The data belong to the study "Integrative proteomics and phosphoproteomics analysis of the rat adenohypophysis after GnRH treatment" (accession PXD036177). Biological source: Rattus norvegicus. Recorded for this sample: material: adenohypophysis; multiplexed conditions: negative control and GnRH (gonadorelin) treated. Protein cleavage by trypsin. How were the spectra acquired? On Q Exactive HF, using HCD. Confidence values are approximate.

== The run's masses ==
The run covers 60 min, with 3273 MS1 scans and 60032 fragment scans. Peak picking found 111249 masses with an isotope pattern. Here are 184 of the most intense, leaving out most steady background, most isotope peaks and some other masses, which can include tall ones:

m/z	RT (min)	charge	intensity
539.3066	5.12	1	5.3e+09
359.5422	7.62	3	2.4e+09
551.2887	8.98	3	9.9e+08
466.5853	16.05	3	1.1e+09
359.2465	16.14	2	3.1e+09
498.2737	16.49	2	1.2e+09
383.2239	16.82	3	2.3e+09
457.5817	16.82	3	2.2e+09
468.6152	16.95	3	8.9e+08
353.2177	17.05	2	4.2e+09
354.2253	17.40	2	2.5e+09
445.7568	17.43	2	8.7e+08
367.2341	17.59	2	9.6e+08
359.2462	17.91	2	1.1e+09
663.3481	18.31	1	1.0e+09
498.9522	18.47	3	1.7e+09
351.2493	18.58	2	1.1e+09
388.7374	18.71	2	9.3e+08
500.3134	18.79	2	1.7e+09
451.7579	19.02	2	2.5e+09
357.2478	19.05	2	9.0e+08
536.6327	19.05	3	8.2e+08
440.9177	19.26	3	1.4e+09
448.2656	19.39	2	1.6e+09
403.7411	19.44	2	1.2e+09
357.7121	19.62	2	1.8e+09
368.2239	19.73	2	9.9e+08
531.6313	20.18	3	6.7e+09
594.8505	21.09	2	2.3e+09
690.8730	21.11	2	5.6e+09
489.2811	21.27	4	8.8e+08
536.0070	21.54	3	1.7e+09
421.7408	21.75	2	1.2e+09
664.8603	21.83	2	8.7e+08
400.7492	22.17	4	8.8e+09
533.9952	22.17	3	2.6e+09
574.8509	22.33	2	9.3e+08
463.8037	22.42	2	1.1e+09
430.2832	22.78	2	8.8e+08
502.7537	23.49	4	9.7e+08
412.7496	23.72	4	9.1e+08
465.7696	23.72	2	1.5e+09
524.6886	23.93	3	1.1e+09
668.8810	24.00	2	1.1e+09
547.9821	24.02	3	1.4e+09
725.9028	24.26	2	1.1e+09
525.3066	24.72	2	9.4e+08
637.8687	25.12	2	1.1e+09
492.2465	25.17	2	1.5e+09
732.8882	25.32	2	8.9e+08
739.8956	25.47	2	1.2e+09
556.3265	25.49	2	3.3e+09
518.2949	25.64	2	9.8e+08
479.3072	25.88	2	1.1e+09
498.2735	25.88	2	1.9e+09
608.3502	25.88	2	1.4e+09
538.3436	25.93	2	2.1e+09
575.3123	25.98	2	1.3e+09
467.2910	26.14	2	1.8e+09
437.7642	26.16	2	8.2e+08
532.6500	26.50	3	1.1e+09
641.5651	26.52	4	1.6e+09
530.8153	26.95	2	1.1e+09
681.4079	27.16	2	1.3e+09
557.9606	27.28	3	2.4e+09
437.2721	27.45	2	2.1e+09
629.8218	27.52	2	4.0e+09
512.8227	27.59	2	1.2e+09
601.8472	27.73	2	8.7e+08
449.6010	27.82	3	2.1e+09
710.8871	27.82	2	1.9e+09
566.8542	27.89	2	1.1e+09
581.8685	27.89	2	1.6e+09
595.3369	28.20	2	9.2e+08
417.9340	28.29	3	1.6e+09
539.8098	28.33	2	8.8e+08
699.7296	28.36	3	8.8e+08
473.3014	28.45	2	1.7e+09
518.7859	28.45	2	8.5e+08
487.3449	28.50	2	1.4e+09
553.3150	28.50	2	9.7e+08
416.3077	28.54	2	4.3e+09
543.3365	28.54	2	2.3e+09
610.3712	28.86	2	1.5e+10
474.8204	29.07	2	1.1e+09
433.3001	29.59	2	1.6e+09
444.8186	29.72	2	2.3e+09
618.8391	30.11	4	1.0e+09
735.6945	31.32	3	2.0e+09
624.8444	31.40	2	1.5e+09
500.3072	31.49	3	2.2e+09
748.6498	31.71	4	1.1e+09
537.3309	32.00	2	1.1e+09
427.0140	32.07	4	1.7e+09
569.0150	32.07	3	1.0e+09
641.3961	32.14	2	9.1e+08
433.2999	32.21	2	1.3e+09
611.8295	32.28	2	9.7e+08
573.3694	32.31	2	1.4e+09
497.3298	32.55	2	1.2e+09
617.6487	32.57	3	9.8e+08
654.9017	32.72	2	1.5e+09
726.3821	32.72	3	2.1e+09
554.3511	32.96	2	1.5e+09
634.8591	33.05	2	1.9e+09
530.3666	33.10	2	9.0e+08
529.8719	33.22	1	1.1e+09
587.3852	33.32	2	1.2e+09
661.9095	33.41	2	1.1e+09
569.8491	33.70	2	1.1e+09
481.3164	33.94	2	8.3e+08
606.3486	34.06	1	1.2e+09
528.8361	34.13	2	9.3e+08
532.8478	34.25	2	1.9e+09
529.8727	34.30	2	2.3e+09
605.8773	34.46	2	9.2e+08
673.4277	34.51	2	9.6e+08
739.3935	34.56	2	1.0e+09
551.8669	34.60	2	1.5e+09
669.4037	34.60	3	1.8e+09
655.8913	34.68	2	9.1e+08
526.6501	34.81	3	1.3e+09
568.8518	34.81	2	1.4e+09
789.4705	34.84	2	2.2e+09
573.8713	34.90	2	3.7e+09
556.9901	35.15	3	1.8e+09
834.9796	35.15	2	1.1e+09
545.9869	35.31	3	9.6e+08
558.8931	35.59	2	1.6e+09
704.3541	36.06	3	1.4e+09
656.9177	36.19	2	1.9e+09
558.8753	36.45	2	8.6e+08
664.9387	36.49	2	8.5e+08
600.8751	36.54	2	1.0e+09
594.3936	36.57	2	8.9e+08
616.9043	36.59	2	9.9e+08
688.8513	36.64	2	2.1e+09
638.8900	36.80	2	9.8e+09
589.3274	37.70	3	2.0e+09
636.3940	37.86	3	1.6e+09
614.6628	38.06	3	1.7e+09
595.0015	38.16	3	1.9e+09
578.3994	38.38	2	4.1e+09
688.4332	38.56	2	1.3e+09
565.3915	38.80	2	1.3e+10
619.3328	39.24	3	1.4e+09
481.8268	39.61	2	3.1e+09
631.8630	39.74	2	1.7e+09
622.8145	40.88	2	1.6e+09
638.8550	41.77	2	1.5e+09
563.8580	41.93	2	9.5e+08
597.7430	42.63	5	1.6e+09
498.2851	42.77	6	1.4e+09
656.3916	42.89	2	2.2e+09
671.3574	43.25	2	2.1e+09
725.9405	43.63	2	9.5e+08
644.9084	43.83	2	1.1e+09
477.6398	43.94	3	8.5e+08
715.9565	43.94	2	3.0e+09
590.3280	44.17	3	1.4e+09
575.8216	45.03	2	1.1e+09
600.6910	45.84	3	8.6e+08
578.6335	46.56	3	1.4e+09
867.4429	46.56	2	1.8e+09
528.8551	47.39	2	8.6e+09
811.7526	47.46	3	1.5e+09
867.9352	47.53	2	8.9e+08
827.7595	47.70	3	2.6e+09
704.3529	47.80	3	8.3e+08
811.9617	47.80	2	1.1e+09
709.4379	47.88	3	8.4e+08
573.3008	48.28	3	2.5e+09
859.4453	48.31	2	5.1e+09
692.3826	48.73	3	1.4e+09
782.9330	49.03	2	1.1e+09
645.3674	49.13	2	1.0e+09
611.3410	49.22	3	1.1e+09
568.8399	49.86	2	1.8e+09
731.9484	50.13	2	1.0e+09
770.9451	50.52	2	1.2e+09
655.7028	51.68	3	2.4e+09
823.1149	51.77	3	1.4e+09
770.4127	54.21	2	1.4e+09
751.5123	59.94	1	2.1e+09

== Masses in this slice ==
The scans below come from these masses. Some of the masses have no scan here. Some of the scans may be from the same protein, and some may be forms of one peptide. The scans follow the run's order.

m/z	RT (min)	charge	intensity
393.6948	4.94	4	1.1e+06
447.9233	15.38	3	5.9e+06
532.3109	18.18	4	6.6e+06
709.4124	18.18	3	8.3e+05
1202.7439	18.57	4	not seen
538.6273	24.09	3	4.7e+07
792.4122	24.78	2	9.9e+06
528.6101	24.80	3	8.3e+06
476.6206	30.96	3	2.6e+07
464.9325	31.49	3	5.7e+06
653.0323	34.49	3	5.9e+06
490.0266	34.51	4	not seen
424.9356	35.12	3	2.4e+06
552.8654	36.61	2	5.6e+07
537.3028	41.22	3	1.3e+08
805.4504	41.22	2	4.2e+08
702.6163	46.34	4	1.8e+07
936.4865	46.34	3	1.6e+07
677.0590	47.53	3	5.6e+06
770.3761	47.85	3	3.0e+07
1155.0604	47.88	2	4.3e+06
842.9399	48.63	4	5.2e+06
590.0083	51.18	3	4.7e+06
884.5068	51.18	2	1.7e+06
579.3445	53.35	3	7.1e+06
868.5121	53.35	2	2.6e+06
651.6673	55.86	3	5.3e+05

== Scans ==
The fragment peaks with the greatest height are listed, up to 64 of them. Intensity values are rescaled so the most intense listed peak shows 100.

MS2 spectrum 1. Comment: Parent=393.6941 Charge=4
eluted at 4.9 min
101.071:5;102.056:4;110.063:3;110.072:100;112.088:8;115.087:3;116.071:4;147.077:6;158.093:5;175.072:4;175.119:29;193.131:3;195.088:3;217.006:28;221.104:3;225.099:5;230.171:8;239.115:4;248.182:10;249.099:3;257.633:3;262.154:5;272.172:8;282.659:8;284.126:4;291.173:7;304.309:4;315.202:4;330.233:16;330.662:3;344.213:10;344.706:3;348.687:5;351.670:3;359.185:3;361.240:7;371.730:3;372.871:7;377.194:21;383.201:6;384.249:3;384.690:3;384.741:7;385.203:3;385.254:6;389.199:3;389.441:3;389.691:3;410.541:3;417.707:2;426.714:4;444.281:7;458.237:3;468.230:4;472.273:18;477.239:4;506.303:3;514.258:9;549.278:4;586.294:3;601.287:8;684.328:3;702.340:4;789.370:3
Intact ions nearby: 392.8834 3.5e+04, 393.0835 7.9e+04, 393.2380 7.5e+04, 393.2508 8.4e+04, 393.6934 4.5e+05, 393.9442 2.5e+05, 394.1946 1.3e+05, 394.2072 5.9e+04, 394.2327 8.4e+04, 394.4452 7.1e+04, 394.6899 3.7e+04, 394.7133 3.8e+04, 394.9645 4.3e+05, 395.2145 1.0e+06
Peptide call: (+229.16)-NQHSSSTSHW(+15.99)R
Probability correct: 75%
Not ruled out: none of these (prob. 25%)
Source protein: Endoplasmic reticulum aminopeptidase 1 (Erap1, Q9JJ22), if the peptide is right
Interpreted peaks: 175.119 is y1, 377.194 is y2, 514.258 is y3, 257.633 is y3++, 601.287 is y4, 702.340 is y5, 351.670 is y5++, 789.370 is y6, 344.213 is b1, 472.273 is b2, 348.687 is b4++, 158.093 is y1-NH3, 359.185 is y2-H2O, 684.328 is y5-H2O, 383.201 is b5-H2O++, 426.714 is b6-H2O++, 477.239 is b7-H2O++, 444.281 is a2, 389.441 is p-NH3++++, 147.077 is internal-SS-CO, 175.072 is internal-SS, 225.099 is internal-HS, 101.071 is imm. Q, 110.072 is imm. H, 112.088 is imm. R-NH3, 230.171 is cleaved tag, 389.691 is p-NH3++++ 13C

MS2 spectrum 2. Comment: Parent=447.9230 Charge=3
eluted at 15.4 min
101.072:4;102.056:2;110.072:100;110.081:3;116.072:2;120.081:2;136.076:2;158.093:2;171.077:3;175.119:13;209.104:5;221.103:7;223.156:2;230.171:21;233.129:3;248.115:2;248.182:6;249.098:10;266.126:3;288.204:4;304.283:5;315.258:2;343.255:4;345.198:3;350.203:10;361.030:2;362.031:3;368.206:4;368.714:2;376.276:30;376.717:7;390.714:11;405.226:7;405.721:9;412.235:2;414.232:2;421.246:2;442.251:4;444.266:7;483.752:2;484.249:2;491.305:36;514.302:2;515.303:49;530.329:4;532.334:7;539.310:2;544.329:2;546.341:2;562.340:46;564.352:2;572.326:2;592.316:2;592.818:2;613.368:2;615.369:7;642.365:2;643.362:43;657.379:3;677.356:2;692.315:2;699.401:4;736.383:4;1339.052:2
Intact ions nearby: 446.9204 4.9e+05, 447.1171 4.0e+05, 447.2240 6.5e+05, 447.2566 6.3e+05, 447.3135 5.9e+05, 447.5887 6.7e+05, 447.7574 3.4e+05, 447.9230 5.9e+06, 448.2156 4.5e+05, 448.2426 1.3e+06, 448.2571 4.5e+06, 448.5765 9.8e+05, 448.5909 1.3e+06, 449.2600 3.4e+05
Peptide call: (+229.16)-LGDQHADK(+229.16)
Probability correct: 99%
Not ruled out: -
Source protein: Amphiphysin (Amph, O08838)
Interpreted peaks: 376.276 is y1, 491.305 is y2, 562.340 is y3, 699.401 is y4, 350.203 is y4++, 414.232 is y5++, 343.255 is b1, 515.303 is b3, 643.362 is b4, 390.714 is b5++, 483.752 is b7++, 544.329 is y3-H2O, 405.226 is y5-H2O++, 405.721 is y5-NH3++, 315.258 is a1, 615.369 is a4, 442.251 is p-NH3+++, 209.104 is internal-HA, 266.126 is internal-QH, 101.072 is imm. Q, 110.072 is imm. H, 230.171 is cleaved tag, 484.249 is b7++ 13C

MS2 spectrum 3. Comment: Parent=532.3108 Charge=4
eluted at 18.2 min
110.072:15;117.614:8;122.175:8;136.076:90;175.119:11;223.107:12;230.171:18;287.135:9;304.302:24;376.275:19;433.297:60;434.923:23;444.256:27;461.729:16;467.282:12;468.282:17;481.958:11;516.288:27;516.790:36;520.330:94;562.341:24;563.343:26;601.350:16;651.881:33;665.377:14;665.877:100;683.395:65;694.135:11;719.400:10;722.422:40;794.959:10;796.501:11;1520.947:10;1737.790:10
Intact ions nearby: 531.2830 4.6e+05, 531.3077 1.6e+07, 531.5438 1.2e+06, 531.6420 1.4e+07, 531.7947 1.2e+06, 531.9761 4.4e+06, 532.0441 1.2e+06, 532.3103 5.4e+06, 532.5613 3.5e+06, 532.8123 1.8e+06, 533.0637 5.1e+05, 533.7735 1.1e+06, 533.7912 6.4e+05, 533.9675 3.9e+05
Peptide call: (+229.16)-K(+229.16)RENTNEIYSGK(+229.16)
Probability correct: 99%
Not ruled out: -
Source protein: Integrin beta-1 (Itgb1, P49134)
Interpreted peaks: 376.275 is y1, 433.297 is y2, 520.330 is y3, 683.395 is y4, 601.350 is b6++, 665.877 is b7++, 444.256 is b7+++, 722.422 is b8++, 665.377 is y4-H2O, 794.959 is b9-H2O++, 136.076 is imm. Y, 230.171 is cleaved tag

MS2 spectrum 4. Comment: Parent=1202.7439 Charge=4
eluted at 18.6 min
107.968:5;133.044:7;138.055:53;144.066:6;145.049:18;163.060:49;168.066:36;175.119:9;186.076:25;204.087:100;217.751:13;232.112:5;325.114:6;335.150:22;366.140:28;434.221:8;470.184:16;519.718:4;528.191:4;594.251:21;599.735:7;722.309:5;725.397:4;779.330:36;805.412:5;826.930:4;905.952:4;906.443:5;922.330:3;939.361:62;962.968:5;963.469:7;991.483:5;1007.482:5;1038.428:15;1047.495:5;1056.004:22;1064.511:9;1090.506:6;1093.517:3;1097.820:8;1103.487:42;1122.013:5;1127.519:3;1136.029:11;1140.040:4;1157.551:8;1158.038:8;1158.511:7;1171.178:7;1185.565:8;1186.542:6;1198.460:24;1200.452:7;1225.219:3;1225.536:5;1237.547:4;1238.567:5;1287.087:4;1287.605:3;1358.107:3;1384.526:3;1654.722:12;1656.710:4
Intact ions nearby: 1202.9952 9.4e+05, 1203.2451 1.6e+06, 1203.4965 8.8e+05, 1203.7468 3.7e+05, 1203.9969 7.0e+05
Peptide call: (+229.16)-K(+229.16)EN(+1702.58)SSEIC(+57.02)SNNGEC(+57.02)VC(+57.02)GQC(+57.02)VC(+57.02)R
Probability correct: 90%
Not ruled out: -
Source protein: Integrin beta-1 (Itgb1, P49134)
Interpreted peaks: 175.119 is y1, 335.150 is y2, 434.221 is y3, 594.251 is y4, 722.309 is y5, 779.330 is y6, 939.361 is y7, 470.184 is y7++, 1038.428 is y8, 519.718 is y8++, 1198.460 is y9, 599.735 is y9++, 1384.526 is y11, 922.330 is y7-NH3, 138.055 is ox HexNAc fragment, 144.066 is ox HexNAc fragment, 168.066 is ox HexNAc-2H2O, 186.076 is ox HexNAc-H2O, 204.087 is ox HexNAc, 366.140 is ox HexHexNAc, 528.191 is ox Hex2HexNAc, 1103.487 is Y1+++, 1171.178 is Y2+++, 1654.722 is Y1++, 133.044 is imm. C(cam)

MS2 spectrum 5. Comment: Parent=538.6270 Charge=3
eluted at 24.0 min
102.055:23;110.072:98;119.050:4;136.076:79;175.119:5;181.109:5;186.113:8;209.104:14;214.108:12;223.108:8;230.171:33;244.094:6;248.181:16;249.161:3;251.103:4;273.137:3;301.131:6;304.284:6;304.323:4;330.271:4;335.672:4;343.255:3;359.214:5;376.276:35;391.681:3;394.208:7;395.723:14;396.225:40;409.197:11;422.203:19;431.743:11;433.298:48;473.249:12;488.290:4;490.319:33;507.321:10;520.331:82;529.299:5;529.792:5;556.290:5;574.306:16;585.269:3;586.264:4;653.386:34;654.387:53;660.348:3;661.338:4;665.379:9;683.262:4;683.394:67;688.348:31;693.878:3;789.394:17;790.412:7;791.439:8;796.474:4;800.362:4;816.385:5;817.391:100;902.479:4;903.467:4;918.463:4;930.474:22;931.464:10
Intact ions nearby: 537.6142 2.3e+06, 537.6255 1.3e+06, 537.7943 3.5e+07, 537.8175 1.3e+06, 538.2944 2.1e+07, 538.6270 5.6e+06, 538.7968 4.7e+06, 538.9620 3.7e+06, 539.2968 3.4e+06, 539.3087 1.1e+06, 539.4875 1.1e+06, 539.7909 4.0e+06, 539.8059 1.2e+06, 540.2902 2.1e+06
Peptide call: (+229.16)-ENTNEIYSGK(+229.16) isolated at M+1
Probability correct: 99%
Not ruled out: -
Source protein: Integrin beta-1 (Itgb1, P49134)
Interpreted peaks: 376.276 is y1, 433.298 is y2, 520.331 is y3, 683.394 is y4, 796.474 is y5, 359.214 is b1, 574.306 is b3, 688.348 is b4, 817.391 is b5, 930.474 is b6, 665.379 is y4-H2O, 556.290 is b3-H2O, 800.362 is b5-NH3, 660.348 is a4, 789.394 is a5, 902.479 is a6, 223.108 is internal-YS-CO, 244.094 is internal-NE, 251.103 is internal-YS, 102.055 is imm. E, 136.076 is imm. Y, 230.171 is cleaved tag

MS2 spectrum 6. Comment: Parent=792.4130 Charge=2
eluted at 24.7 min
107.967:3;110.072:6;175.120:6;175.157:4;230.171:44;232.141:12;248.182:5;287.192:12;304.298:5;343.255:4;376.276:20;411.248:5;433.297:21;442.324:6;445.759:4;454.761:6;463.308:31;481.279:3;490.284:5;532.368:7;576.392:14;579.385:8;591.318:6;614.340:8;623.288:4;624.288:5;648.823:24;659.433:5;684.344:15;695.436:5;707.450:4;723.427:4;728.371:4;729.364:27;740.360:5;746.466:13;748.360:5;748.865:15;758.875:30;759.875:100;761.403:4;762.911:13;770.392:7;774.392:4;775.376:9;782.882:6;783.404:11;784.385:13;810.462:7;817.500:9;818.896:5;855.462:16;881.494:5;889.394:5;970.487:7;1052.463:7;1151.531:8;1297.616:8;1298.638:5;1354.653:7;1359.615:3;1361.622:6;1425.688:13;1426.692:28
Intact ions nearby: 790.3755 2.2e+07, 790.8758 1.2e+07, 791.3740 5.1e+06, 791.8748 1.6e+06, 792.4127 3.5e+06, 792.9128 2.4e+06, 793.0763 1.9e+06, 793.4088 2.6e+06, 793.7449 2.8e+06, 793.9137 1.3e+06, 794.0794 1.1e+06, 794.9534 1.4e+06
Peptide call: (+229.16)-GPTEDC(+57.02)YVGK(+229.16)
Probability correct: 99%
Not ruled out: -
Source protein: Tissue-type plasminogen activator (Plat, P19637)
Interpreted peaks: 376.276 is y1, 433.297 is y2, 532.368 is y3, 695.436 is y4, 855.462 is y5, 970.487 is y6, 1297.616 is y9, 287.192 is b1, 614.340 is b4, 729.364 is b5, 889.394 is b6, 1052.463 is b7, 1151.531 is b8, 783.404 is p-H2O++, 230.171 is cleaved tag
Likely also present: (+229.16)-LVHQNSASDDAEASM(+15.99)ISK(+229.16), 3+, precursor 793.08. Ions: 442.324 is b2, 463.308 is y2, 576.392 is y3, 579.385 is b3, 723.427 is y4, 810.462 is y5, 881.494 is y6

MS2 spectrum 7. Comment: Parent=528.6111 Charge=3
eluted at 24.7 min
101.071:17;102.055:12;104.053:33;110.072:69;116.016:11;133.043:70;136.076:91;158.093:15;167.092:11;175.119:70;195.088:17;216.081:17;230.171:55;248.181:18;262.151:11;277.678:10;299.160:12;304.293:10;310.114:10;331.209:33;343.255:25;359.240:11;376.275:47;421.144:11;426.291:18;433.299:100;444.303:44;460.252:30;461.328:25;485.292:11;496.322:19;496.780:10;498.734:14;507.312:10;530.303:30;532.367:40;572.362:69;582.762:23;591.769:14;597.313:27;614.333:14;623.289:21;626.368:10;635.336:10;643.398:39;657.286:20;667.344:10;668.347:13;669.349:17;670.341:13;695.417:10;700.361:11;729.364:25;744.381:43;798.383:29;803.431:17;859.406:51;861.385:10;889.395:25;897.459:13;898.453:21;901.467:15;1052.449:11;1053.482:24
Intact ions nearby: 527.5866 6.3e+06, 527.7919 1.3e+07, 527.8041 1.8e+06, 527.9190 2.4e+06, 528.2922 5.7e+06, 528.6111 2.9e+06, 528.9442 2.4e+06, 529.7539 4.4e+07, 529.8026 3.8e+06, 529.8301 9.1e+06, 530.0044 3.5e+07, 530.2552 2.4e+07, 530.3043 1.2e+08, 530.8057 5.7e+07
The same neutral mass as scan 6, at another charge and at about the same time. Shared peaks include scan 6's b4, b5, b6, b7, y1, y2 and y3.
Peptide call: (+229.16)-GPTEDC(+57.02)YVGK(+229.16)
Probability correct: 99%
Not ruled out: -
Source protein: Tissue-type plasminogen activator (Plat, P19637)
Interpreted peaks: 376.275 is y1, 433.299 is y2, 532.367 is y3, 695.417 is y4, 485.292 is b3, 614.333 is b4, 729.364 is b5, 889.395 is b6, 1052.449 is b7, 102.055 is imm. E, 133.043 is imm. C(cam), 136.076 is imm. Y, 230.171 is cleaved tag

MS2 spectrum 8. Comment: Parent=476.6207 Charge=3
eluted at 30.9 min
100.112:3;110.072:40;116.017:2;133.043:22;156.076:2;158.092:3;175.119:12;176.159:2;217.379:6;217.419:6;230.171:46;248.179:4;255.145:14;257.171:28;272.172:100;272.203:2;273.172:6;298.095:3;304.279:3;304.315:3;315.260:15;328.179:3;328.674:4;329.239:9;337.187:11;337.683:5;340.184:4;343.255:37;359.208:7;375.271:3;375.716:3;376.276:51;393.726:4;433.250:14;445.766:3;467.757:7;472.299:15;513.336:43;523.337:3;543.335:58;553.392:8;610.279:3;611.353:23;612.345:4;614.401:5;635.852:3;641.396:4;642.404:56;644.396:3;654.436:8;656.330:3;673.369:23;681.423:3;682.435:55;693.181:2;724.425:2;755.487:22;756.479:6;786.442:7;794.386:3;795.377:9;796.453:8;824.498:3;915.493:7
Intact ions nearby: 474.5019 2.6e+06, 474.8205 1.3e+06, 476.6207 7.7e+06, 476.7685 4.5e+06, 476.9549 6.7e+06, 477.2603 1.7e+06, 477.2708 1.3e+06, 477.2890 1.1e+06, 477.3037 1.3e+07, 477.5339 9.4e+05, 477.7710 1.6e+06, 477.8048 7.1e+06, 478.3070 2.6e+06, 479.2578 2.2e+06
Peptide call: (+229.16)-EIAVLC(+57.02)HK(+229.16)
Probability correct: 98%
Not ruled out: -
Source protein: Amphiphysin (Amph, O08838)
Interpreted peaks: 376.276 is y1, 513.336 is y2, 257.171 is y2++, 673.369 is y3, 337.187 is y3++, 786.442 is y4, 393.726 is y4++, 472.299 is b2, 543.335 is b3, 642.404 is b4, 755.487 is b5, 328.674 is y3-NH3++, 298.095 is internal-C(+57.02)H, 110.072 is imm. H, 133.043 is imm. C(cam), 230.171 is cleaved tag

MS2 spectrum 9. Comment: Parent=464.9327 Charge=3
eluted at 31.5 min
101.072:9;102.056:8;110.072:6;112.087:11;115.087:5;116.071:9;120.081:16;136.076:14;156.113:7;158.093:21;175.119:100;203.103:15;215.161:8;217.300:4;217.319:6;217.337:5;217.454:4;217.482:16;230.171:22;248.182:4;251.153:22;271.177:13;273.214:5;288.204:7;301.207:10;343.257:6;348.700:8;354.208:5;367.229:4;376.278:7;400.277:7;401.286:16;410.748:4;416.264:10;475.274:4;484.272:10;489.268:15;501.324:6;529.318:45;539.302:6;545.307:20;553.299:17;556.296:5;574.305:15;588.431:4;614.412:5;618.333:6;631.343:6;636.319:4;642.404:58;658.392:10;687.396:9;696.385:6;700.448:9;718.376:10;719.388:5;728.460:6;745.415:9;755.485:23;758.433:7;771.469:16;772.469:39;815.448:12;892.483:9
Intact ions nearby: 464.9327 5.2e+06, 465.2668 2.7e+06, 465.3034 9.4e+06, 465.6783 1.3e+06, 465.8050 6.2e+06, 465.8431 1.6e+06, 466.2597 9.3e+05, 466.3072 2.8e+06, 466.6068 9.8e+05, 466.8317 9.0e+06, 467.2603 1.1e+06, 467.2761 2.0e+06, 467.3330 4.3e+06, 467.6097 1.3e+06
Peptide call: (+229.16)-RDFSLEQLR
Probability correct: 99%
Not ruled out: -
Source protein: Membrane-associated progesterone receptor component 2 (Pgrmc2, Q5XIU9)
Interpreted peaks: 175.119 is y1, 288.204 is y2, 416.264 is y3, 545.307 is y4, 658.392 is y5, 745.415 is y6, 892.483 is y7, 251.153 is b2++, 489.268 is b6++, 553.299 is b7++, 158.093 is y1-NH3, 271.177 is y2-NH3, 484.272 is b2-NH3, 631.343 is b3-NH3, 718.376 is b4-NH3, 101.072 is imm. Q, 102.056 is imm. E, 112.087 is imm. R-NH3, 120.081 is imm. F, 230.171 is cleaved tag

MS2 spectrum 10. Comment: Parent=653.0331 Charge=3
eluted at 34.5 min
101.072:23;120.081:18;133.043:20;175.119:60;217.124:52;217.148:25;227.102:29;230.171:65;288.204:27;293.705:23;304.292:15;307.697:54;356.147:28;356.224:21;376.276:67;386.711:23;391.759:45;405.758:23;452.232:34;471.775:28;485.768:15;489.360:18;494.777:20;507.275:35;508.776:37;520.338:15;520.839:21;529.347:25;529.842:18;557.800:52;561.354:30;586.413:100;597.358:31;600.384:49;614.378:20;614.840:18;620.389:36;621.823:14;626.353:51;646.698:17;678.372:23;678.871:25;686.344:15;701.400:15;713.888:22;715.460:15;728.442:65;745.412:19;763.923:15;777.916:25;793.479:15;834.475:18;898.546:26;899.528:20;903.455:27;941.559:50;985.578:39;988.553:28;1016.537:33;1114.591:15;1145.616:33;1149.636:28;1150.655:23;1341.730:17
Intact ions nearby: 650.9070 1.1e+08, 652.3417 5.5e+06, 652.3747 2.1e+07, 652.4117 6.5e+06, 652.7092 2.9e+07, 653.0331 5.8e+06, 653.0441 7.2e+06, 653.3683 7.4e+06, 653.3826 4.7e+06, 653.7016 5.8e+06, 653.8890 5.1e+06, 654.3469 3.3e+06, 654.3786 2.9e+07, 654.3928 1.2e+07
Peptide call: (+229.16)-RGAEEMLPEEPLK(+229.16)
Probability correct: 99%
Not ruled out: -
Source protein: Endoplasmic reticulum aminopeptidase 1 (Erap1, Q9JJ22)
Interpreted peaks: 376.276 is y1, 489.360 is y2, 586.413 is y3, 715.460 is y4, 941.559 is y6, 386.711 is b5++, 903.455 is b6, 452.232 is b6++, 1016.537 is b7, 508.776 is b7++, 621.823 is b9++, 686.344 is b10++, 626.353 is b4-NH3, 356.147 is internal-PEE, 230.171 is cleaved tag

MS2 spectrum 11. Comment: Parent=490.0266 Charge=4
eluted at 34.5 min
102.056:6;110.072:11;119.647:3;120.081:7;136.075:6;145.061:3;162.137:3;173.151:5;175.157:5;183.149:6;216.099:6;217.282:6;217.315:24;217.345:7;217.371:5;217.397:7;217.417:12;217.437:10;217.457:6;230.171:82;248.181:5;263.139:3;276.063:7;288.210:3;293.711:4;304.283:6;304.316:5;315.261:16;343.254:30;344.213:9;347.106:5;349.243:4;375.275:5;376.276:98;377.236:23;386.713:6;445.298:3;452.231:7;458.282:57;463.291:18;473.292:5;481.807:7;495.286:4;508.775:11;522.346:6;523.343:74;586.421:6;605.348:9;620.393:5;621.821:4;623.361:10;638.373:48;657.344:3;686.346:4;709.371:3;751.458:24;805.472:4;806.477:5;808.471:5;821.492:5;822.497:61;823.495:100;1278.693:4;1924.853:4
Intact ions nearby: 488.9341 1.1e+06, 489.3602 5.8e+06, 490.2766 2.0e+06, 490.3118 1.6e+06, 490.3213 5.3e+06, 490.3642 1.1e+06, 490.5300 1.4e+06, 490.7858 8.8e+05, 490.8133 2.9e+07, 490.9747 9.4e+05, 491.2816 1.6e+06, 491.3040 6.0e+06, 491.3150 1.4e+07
Same neutral mass as scan 10, in a different charge state and at about the same time. The peaks in common include scan 10's b5++, b6++, b7++, b9++, b10++, y1 and y3.
Peptide call: (+229.16)-RGAEEMLPEEPLK(+229.16)
Probability correct: 90%
Not ruled out: -
Source protein: Endoplasmic reticulum aminopeptidase 1 (Erap1, Q9JJ22)
Interpreted peaks: 376.276 is y1, 586.421 is y3, 293.711 is y3++, 386.713 is b5++, 452.231 is b6++, 508.775 is b7++, 621.821 is b9++, 686.346 is b10++, 102.056 is imm. E, 230.171 is cleaved tag

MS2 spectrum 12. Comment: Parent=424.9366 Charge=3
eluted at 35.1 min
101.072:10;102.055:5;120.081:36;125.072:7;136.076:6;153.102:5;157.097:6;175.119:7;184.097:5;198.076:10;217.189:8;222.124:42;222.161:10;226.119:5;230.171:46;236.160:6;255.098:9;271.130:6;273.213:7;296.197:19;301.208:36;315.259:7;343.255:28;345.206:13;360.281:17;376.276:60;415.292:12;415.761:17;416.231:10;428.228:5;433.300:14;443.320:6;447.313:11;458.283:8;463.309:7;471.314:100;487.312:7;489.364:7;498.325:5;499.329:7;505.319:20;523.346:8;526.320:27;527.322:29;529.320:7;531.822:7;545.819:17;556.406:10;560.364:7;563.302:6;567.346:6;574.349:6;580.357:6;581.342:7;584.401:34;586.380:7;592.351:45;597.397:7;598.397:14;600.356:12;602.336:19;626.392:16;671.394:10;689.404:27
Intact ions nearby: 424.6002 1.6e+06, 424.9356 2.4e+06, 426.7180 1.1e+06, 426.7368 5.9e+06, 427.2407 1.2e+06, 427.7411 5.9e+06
Peptide call: (+229.16)-IQLPSEK(+229.16)
Probability correct: 90%
Not ruled out: -
Interpreted peaks: 376.276 is y1, 505.319 is y2, 592.351 is y3, 689.404 is y4, 345.206 is y4++, 343.255 is b1, 471.314 is b2, 584.401 is b3, 487.312 is y2-H2O, 671.394 is y4-H2O, 315.259 is a1, 443.320 is a2, 556.406 is a3, 101.072 is imm. Q, 102.055 is imm. E, 230.171 is cleaved tag

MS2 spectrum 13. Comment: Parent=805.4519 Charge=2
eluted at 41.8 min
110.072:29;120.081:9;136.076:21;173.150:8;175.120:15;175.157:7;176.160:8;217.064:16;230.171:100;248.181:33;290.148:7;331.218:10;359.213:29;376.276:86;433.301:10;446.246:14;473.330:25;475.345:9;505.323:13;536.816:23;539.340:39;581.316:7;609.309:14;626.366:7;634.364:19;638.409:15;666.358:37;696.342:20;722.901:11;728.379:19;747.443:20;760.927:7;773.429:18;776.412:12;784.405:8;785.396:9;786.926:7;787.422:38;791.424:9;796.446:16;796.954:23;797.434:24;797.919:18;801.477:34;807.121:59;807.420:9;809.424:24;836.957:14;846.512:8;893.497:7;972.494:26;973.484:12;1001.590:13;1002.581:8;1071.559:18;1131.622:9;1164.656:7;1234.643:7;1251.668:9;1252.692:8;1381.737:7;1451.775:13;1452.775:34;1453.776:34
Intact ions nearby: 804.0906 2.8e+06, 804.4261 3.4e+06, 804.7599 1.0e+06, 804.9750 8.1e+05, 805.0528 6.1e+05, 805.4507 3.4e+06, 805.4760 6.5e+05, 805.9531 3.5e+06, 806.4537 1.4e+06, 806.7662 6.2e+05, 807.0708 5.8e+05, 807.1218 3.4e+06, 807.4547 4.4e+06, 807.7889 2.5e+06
Peptide call: (+229.16)-ESYSIYVYK(+229.16)
Probability correct: 99%
Not ruled out: -
Source protein: a variant or close relative of Histone H2B type 1 (Q00715)
Interpreted peaks: 376.276 is y1, 539.340 is y2, 638.409 is y3, 801.477 is y4, 1001.590 is y6, 1164.656 is y7, 359.213 is b1, 446.246 is b2, 609.309 is b3, 696.342 is b4, 809.424 is b5, 972.494 is b6, 1071.559 is b7, 791.424 is b5-H2O, 331.218 is a1, 581.316 is a3, 796.446 is p-H2O++, 136.076 is imm. Y, 230.171 is cleaved tag, 796.954 is p-H2O++ 13C

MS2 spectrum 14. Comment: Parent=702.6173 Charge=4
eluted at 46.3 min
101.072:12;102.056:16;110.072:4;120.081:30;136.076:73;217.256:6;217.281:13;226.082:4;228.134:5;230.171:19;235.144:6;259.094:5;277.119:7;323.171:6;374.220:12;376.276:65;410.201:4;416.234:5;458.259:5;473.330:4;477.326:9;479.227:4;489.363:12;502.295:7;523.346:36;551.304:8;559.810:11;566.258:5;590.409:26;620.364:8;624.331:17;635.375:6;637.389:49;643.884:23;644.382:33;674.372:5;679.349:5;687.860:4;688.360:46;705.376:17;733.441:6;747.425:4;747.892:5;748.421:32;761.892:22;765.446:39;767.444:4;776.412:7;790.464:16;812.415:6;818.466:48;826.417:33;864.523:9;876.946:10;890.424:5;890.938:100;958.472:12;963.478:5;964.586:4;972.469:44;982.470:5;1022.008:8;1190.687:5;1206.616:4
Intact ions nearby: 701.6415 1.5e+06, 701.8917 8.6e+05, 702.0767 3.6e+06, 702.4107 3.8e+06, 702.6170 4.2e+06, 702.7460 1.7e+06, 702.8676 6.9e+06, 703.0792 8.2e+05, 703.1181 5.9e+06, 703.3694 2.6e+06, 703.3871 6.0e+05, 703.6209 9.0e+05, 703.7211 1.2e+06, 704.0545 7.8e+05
Peptide call: (+229.16)-ADETK(+229.16)DEQFEEYVQNFK(+229.16)
Probability correct: 99%
Not ruled out: -
Source protein: Amphiphysin (Amph, O08838)
Interpreted peaks: 376.276 is y1, 523.346 is y2, 637.389 is y3, 765.446 is y4, 864.523 is y5, 416.234 is b2, 502.295 is b5++, 559.810 is b6++, 624.331 is b7++, 688.360 is b8++, 761.892 is b9++, 826.417 is b10++, 890.938 is b11++, 972.469 is b12++, 1022.008 is b13++, 620.364 is y3-NH3, 748.421 is y4-NH3, 679.349 is b8-H2O++, 228.134 is internal-VQ, 259.094 is internal-EE, 277.119 is internal-FE, 101.072 is imm. Q, 102.056 is imm. E, 120.081 is imm. F, 136.076 is imm. Y, 230.171 is cleaved tag

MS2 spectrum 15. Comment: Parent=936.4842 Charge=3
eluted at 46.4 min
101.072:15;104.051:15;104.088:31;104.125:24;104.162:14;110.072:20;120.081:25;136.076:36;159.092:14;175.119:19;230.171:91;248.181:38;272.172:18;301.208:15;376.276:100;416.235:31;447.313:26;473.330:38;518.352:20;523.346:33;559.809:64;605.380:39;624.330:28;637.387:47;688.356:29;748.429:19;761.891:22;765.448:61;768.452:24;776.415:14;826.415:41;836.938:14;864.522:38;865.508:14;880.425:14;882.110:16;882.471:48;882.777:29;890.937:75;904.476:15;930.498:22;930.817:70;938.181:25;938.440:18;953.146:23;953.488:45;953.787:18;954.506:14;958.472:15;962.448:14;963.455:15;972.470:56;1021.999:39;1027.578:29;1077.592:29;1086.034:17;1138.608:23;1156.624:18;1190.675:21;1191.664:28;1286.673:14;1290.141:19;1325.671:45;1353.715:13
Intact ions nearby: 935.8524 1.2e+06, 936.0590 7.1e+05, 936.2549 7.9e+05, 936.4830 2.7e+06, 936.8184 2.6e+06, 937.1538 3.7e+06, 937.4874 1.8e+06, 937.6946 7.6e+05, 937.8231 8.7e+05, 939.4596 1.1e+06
The same neutral mass as scan 14, in a different charge state and at about the same time. The peaks in common include scan 14's b11++, b12++, b13++, y1, y2, y3, y4 and y5.
Peptide call: (+229.16)-ADETK(+229.16)DEQFEEYVQNFK(+229.16)
Probability correct: 99%
Not ruled out: -
Source protein: Amphiphysin (Amph, O08838)
Interpreted peaks: 376.276 is y1, 523.346 is y2, 637.387 is y3, 765.448 is y4, 864.522 is y5, 1027.578 is y6, 1156.624 is y7, 301.208 is b1, 416.235 is b2, 559.809 is b6++, 624.330 is b7++, 688.356 is b8++, 761.891 is b9++, 826.415 is b10++, 890.937 is b11++, 972.470 is b12++, 1021.999 is b13++, 1086.034 is b14++, 748.429 is y4-NH3, 1138.608 is y7-H2O, 963.455 is b12-H2O++, 930.817 is p-NH3+++, 101.072 is imm. Q, 120.081 is imm. F, 136.076 is imm. Y, 230.171 is cleaved tag

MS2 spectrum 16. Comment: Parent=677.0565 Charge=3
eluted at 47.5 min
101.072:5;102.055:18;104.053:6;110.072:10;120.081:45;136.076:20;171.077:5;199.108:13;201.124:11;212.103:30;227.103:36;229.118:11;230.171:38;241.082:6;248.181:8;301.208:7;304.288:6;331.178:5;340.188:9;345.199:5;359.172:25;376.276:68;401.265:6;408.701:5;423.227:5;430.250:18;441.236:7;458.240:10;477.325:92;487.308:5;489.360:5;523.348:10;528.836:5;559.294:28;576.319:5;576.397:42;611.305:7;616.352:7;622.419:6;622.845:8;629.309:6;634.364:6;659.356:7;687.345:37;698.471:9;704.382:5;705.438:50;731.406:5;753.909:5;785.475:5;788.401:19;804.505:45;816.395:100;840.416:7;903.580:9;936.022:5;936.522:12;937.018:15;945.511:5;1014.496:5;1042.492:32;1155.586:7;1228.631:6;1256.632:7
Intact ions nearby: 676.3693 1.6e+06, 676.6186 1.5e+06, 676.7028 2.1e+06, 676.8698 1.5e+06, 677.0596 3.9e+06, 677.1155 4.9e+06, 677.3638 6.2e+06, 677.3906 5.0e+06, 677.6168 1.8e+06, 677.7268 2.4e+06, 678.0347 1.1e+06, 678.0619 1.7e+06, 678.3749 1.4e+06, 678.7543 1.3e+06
Peptide call: (+229.16)-DVK(+229.16)PWC(+57.02)YVFK(+229.16)
Probability correct: 99%
Not ruled out: -
Source protein: Tissue-type plasminogen activator (Plat, P19637)
Interpreted peaks: 376.276 is y1, 523.348 is y2, 622.419 is y3, 785.475 is y4, 945.511 is y5, 1228.631 is y7, 345.199 is b1, 401.265 is b3++, 622.845 is b6++, 704.382 is b7++, 753.909 is b8++, 120.081 is imm. F, 136.076 is imm. Y, 230.171 is cleaved tag

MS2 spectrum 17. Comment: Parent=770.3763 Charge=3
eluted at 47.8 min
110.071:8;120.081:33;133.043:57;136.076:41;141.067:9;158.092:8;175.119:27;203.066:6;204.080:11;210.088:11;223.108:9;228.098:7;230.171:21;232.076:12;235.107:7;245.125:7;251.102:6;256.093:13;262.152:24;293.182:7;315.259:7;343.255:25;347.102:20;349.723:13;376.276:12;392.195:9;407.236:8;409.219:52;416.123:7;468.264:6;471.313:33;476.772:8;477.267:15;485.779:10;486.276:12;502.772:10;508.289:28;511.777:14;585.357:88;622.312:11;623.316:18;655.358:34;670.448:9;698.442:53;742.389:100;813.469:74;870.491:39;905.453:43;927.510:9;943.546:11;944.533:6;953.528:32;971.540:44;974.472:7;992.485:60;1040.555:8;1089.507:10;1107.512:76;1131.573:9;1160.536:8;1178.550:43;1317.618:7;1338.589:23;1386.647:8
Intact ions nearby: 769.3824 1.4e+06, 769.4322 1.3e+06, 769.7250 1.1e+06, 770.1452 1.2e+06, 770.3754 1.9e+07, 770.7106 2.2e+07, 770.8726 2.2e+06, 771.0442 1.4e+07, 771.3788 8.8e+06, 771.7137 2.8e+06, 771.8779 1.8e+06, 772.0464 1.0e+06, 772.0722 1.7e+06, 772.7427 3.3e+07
Peptide call: (+229.16)-LQNLDGTC(+57.02)ADSYSFVFSR
Probability correct: 99%
Not ruled out: -
Source protein: Retinol-binding protein 4 (Rbp4, P04916)
Interpreted peaks: 175.119 is y1, 262.152 is y2, 409.219 is y3, 508.289 is y4, 655.358 is y5, 742.389 is y6, 905.453 is y7, 992.485 is y8, 1107.512 is y9, 1178.550 is y10, 1338.589 is y11, 343.255 is b1, 471.313 is b2, 585.357 is b3, 698.442 is b4, 813.469 is b5, 870.491 is b6, 971.540 is b7, 1131.573 is b8, 158.092 is y1-NH3, 245.125 is y2-NH3, 392.195 is y3-NH3, 974.472 is y8-H2O, 1089.507 is y9-H2O, 1160.536 is y10-H2O, 953.528 is b7-H2O, 1386.647 is b11-H2O, 315.259 is a1, 670.448 is a4, 943.546 is a7, 203.066 is internal-DS, 204.080 is internal-C(+57.02)A-CO, 223.108 is internal-SY-CO, 232.076 is internal-C(+57.02)A, 235.107 is internal-SF, 251.102 is internal-SY, 347.102 is internal-C(+57.02)AD, 120.081 is imm. F, 133.043 is imm. C(cam), 136.076 is imm. Y, 230.171 is cleaved tag

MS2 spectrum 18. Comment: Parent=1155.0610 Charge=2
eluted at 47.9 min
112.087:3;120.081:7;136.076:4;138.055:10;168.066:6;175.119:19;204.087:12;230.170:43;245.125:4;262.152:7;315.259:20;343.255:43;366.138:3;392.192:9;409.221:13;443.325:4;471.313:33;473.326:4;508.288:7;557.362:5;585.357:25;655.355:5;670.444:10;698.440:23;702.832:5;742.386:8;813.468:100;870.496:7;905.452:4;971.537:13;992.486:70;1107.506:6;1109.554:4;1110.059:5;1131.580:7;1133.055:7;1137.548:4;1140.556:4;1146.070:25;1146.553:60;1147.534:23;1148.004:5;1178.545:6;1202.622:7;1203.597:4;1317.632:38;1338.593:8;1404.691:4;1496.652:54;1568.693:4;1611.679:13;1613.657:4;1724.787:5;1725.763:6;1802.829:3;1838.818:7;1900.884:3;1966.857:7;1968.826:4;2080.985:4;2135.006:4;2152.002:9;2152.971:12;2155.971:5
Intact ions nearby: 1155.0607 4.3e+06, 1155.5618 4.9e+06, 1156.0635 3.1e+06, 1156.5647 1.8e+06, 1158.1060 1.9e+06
The same neutral mass as scan 17, at another charge and at about the same time. The peaks in common include scan 17's y4, y5, y6, y7, y8, y9, y10 and y11.
Peptide call: (+229.16)-LQNLDGTC(+57.02)ADSYSFVFSR
Probability correct: 99%
Not ruled out: -
Source protein: Retinol-binding protein 4 (Rbp4, P04916)
Interpreted peaks: 175.119 is y1, 262.152 is y2, 409.221 is y3, 508.288 is y4, 655.355 is y5, 742.386 is y6, 905.452 is y7, 992.486 is y8, 1107.506 is y9, 1178.545 is y10, 1338.593 is y11, 1496.652 is y13, 1611.679 is y14, 1838.818 is y16, 1966.857 is y17, 343.255 is b1, 471.313 is b2, 585.357 is b3, 698.440 is b4, 813.468 is b5, 870.496 is b6, 971.537 is b7, 1131.580 is b8, 1202.622 is b9, 1317.632 is b10, 1900.884 is b15, 2135.006 is b17, 245.125 is y2-NH3, 392.192 is y3-NH3, 315.259 is a1, 443.325 is a2, 557.362 is a3, 670.444 is a4, 1146.553 is p-NH3++, 112.087 is imm. R-NH3, 120.081 is imm. F, 136.076 is imm. Y, 230.170 is cleaved tag

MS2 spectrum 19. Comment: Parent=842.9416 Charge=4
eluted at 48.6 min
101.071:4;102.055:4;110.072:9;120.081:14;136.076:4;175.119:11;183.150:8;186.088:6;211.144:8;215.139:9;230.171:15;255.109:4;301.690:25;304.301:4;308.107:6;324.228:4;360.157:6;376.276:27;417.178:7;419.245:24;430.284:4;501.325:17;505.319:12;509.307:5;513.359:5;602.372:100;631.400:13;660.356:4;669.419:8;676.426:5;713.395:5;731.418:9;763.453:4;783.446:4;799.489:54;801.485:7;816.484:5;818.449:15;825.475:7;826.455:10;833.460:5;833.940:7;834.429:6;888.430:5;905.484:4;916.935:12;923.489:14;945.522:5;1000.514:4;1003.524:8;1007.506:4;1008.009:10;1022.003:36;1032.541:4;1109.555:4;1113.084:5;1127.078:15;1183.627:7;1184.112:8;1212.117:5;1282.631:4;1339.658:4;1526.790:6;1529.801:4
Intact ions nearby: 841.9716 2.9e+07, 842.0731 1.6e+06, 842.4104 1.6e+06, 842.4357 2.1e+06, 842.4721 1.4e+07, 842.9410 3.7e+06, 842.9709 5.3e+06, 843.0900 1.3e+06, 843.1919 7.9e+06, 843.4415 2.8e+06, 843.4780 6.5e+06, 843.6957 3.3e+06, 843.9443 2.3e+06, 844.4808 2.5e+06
Peptide call: (+229.16)-SLAPAFESFC(+57.02)QGNHGPLPLLGQSEPEK(+229.16)
Probability correct: 99%
Not ruled out: -
Source protein: D-glutamate cyclase, mitochondrial (Dglucy, D4A9W3)
Interpreted peaks: 376.276 is y1, 505.319 is y2, 602.372 is y3, 301.690 is y3++, 731.418 is y4, 818.449 is y5, 1003.524 is y7, 1526.790 is y26++, 430.284 is b2, 501.325 is b3, 669.419 is b5, 816.484 is b6, 945.522 is b7, 1032.541 is b8, 1339.658 is b10, 888.430 is b14++, 916.935 is b15++, 1022.003 is b17++, 1127.078 is b19++, 1183.627 is b20++, 1212.117 is b21++, 713.395 is y4-H2O, 183.150 is internal-PL-CO, 186.088 is internal-QG, 211.144 is internal-PL, 308.107 is internal-FC(+57.02), 324.228 is internal-LPL, 509.307 is internal-PLLGQ, 101.071 is imm. Q, 102.055 is imm. E, 110.072 is imm. H, 120.081 is imm. F, 230.171 is cleaved tag

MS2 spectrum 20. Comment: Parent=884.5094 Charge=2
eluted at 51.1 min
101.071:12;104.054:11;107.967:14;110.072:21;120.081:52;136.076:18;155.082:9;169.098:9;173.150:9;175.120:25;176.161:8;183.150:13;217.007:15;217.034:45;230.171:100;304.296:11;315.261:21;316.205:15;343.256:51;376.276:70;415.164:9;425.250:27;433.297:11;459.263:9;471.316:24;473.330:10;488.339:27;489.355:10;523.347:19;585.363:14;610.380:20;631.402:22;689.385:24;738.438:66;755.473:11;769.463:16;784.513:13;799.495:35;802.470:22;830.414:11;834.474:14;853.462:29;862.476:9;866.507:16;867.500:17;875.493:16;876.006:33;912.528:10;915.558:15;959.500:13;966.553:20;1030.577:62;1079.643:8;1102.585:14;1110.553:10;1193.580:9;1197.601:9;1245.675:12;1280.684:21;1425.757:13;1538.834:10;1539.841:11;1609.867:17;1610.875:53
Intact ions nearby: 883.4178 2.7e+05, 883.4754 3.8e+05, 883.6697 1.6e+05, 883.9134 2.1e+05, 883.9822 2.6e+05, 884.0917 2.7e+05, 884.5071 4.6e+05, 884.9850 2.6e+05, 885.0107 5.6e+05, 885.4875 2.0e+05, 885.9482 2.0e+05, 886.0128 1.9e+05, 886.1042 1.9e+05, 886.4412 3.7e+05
Peptide call: (+229.16)-LQW(+31.99)LLDQSFK(+229.16)
Probability correct: 90%
Not ruled out: -
Source protein: Endoplasmic reticulum aminopeptidase 1 (Erap1, Q9JJ22)
Interpreted peaks: 376.276 is y1, 523.347 is y2, 610.380 is y3, 738.438 is y4, 853.462 is y5, 966.553 is y6, 1079.643 is y7, 1425.757 is y9, 343.256 is b1, 471.316 is b2, 689.385 is b3, 802.470 is b4, 915.558 is b5, 1030.577 is b6, 1245.675 is b8, 1280.684 is y8-NH3, 315.261 is a1, 876.006 is p-NH3++, 101.071 is imm. Q, 120.081 is imm. F, 230.171 is cleaved tag

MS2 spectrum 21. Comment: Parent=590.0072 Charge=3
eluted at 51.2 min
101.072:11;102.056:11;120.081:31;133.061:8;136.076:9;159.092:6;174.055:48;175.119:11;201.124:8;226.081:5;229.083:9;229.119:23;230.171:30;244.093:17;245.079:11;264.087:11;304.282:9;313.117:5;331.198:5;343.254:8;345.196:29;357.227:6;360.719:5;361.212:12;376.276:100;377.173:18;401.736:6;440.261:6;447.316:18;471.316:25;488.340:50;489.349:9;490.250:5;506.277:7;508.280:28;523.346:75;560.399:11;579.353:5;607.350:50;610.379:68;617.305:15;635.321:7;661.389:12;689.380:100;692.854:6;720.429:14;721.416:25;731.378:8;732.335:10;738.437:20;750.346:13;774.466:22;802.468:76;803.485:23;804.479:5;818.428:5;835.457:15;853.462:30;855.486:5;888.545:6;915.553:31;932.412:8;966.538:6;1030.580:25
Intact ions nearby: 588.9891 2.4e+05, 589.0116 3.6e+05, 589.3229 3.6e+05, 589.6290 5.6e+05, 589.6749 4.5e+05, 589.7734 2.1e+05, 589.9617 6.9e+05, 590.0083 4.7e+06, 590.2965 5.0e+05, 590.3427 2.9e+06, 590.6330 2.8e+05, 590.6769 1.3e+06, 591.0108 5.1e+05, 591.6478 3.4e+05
The same neutral mass as scan 20, at another charge and at about the same time. Recurring here: scan 20's b4, b5, b6, y1, y2, y3, y4 and y5.
Peptide call: (+229.16)-LQW(+31.99)LLDQSFK(+229.16)
Probability correct: 90%
Not ruled out: -
Source protein: Endoplasmic reticulum aminopeptidase 1 (Erap1, Q9JJ22)
Interpreted peaks: 376.276 is y1, 523.346 is y2, 610.379 is y3, 738.437 is y4, 853.462 is y5, 343.254 is b1, 471.316 is b2, 689.380 is b3, 802.468 is b4, 915.553 is b5, 1030.580 is b6, 720.429 is y4-H2O, 721.416 is y4-NH3, 360.719 is y4-H2O++, 361.212 is y4-NH3++, 835.457 is y5-H2O, 661.389 is a3, 201.124 is internal-LD-CO, 229.119 is internal-LD, 244.093 is internal-DQ, 101.072 is imm. Q, 120.081 is imm. F, 159.092 is imm. W, 230.171 is cleaved tag

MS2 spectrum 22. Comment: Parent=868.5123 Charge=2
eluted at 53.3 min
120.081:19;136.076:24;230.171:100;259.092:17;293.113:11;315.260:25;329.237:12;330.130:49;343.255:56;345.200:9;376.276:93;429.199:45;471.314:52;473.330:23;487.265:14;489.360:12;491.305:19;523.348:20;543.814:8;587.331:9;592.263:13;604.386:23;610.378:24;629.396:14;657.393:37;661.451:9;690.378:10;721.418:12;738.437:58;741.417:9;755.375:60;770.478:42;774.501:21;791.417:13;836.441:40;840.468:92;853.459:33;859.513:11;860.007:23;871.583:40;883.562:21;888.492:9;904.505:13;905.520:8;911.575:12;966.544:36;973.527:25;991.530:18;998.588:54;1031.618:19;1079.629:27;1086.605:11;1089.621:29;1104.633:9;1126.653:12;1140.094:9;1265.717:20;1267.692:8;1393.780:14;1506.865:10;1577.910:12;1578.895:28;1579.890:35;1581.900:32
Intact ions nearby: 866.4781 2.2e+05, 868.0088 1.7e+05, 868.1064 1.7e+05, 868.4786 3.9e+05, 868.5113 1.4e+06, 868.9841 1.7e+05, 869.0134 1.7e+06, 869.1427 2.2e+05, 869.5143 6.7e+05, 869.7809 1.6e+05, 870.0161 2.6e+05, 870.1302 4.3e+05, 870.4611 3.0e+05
Relative to scan 21, the neutral mass is about 31.99 Da lighter. The peaks in common include that scan's b1, b2, y1, y2, y3, y4 and y5. Shifted by that mass: scan 21's b3 to 657.393, b4 to 770.478, b5 to 883.562, b6 to 998.588.
Peptide call: (+229.16)-LQWLLDQSFK(+229.16)
Probability correct: 99%
Not ruled out: -
Source protein: Endoplasmic reticulum aminopeptidase 1 (Erap1, Q9JJ22)
Interpreted peaks: 376.276 is y1, 523.348 is y2, 610.378 is y3, 738.437 is y4, 853.459 is y5, 966.544 is y6, 1079.629 is y7, 1265.717 is y8, 1393.780 is y9, 343.255 is b1, 471.314 is b2, 657.393 is b3, 770.478 is b4, 883.562 is b5, 998.588 is b6, 1126.653 is b7, 836.441 is y5-NH3, 315.260 is a1, 629.396 is a3, 859.513 is p-H2O++, 860.007 is p-NH3++, 120.081 is imm. F, 230.171 is cleaved tag

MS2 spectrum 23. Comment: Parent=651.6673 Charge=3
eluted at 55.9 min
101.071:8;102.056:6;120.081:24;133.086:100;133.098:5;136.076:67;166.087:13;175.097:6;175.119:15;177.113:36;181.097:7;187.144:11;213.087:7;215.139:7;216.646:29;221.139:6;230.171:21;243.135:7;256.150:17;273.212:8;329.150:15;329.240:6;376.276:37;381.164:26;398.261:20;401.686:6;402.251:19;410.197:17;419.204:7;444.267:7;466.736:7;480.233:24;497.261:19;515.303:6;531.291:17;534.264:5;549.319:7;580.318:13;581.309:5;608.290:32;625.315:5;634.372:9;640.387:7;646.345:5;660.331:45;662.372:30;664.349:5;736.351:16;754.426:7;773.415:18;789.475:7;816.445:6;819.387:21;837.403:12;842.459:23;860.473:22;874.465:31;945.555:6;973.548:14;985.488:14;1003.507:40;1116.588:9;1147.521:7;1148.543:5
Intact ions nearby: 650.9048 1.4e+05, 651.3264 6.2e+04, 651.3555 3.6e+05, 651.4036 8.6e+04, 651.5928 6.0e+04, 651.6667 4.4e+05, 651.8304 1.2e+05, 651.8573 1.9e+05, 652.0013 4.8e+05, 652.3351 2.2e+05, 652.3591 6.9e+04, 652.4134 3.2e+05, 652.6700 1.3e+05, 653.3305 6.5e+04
Peptide call: (+229.16)-C(+47.98)VQQTIETIEENIR
Probability correct: 90%
Not ruled out: -
Source protein: Endoplasmic reticulum aminopeptidase 1 (Erap1, Q9JJ22)
Interpreted peaks: 175.119 is y1, 402.251 is y3, 531.291 is y4, 660.331 is y5, 773.415 is y6, 874.465 is y7, 1003.507 is y8, 1116.588 is y9, 381.164 is b1, 480.233 is b2, 608.290 is b3, 736.351 is b4, 837.403 is b5, 985.488 is y8-H2O, 664.349 is y11-H2O++, 819.387 is b5-H2O, 101.071 is imm. Q, 102.056 is imm. E, 230.171 is cleaved tag

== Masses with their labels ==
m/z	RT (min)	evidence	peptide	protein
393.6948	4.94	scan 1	(+229.16)-NQHSSSTSHW(+15.99)R (uncertain)	Erap1, if the peptide is right
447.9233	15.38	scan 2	(+229.16)-LGDQHADK(+229.16)	Amph
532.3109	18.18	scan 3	(+229.16)-K(+229.16)RENTNEIYSGK(+229.16)	Itgb1
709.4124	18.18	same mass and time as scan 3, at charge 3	(+229.16)-K(+229.16)RENTNEIYSGK(+229.16)	Itgb1
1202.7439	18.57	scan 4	(+229.16)-K(+229.16)EN(+1702.58)SSEIC(+57.02)SNNGEC(+57.02)VC(+57.02)GQC(+57.02)VC(+57.02)R	Itgb1
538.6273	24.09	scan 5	(+229.16)-ENTNEIYSGK(+229.16) isolated at M+1	Itgb1
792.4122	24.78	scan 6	(+229.16)-GPTEDC(+57.02)YVGK(+229.16)	Plat
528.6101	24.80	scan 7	(+229.16)-GPTEDC(+57.02)YVGK(+229.16)	Plat
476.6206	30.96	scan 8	(+229.16)-EIAVLC(+57.02)HK(+229.16)	Amph
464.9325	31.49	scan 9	(+229.16)-RDFSLEQLR	Pgrmc2
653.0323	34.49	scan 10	(+229.16)-RGAEEMLPEEPLK(+229.16)	Erap1
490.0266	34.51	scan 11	(+229.16)-RGAEEMLPEEPLK(+229.16)	Erap1
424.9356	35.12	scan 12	(+229.16)-IQLPSEK(+229.16)	-
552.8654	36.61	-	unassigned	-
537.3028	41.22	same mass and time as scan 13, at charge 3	(+229.16)-ESYSIYVYK(+229.16)	a variant or close relative of Histone H2B type 1 (Q00715)
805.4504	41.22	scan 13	(+229.16)-ESYSIYVYK(+229.16)	a variant or close relative of Histone H2B type 1 (Q00715)
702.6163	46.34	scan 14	(+229.16)-ADETK(+229.16)DEQFEEYVQNFK(+229.16)	Amph
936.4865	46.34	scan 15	(+229.16)-ADETK(+229.16)DEQFEEYVQNFK(+229.16)	Amph
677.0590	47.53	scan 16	(+229.16)-DVK(+229.16)PWC(+57.02)YVFK(+229.16)	Plat
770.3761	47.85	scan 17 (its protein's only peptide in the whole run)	(+229.16)-LQNLDGTC(+57.02)ADSYSFVFSR	Rbp4 (rests on one peptide)
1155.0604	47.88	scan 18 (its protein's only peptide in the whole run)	(+229.16)-LQNLDGTC(+57.02)ADSYSFVFSR	Rbp4 (rests on one peptide)
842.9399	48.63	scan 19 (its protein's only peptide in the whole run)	(+229.16)-SLAPAFESFC(+57.02)QGNHGPLPLLGQSEPEK(+229.16)	Dglucy (rests on one peptide)
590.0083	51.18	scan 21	(+229.16)-LQW(+31.99)LLDQSFK(+229.16)	Erap1
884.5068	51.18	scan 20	(+229.16)-LQW(+31.99)LLDQSFK(+229.16)	Erap1
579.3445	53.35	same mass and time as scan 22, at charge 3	(+229.16)-LQWLLDQSFK(+229.16)	Erap1
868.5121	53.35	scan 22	(+229.16)-LQWLLDQSFK(+229.16)	Erap1
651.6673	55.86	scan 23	(+229.16)-C(+47.98)VQQTIETIEENIR	Erap1

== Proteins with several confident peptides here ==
- Scans 2, 8, 14 and 15: 3 peptides of Amphiphysin (Amph, O08838). These scans cover residues 31-47, 219-226 and 234-241 of its 683 residues.
- Scans 3, 4 and 5: 3 peptides of Integrin beta-1 (Itgb1, P49134). These scans cover residues 519-552 of its 799 residues.
- Scans 6, 7 and 16: 2 peptides of Tissue-type plasminogen activator (Plat, P19637). These scans cover residues 182-191 and 208-217 of its 559 residues.
- Scans 10, 11, 20, 21, 22 and 23: 3 peptides of Endoplasmic reticulum aminopeptidase 1 (Erap1, Q9JJ22). These scans cover residues 98-110, 803-812 and 896-909 of its 930 residues. Scan 1 may belong here too.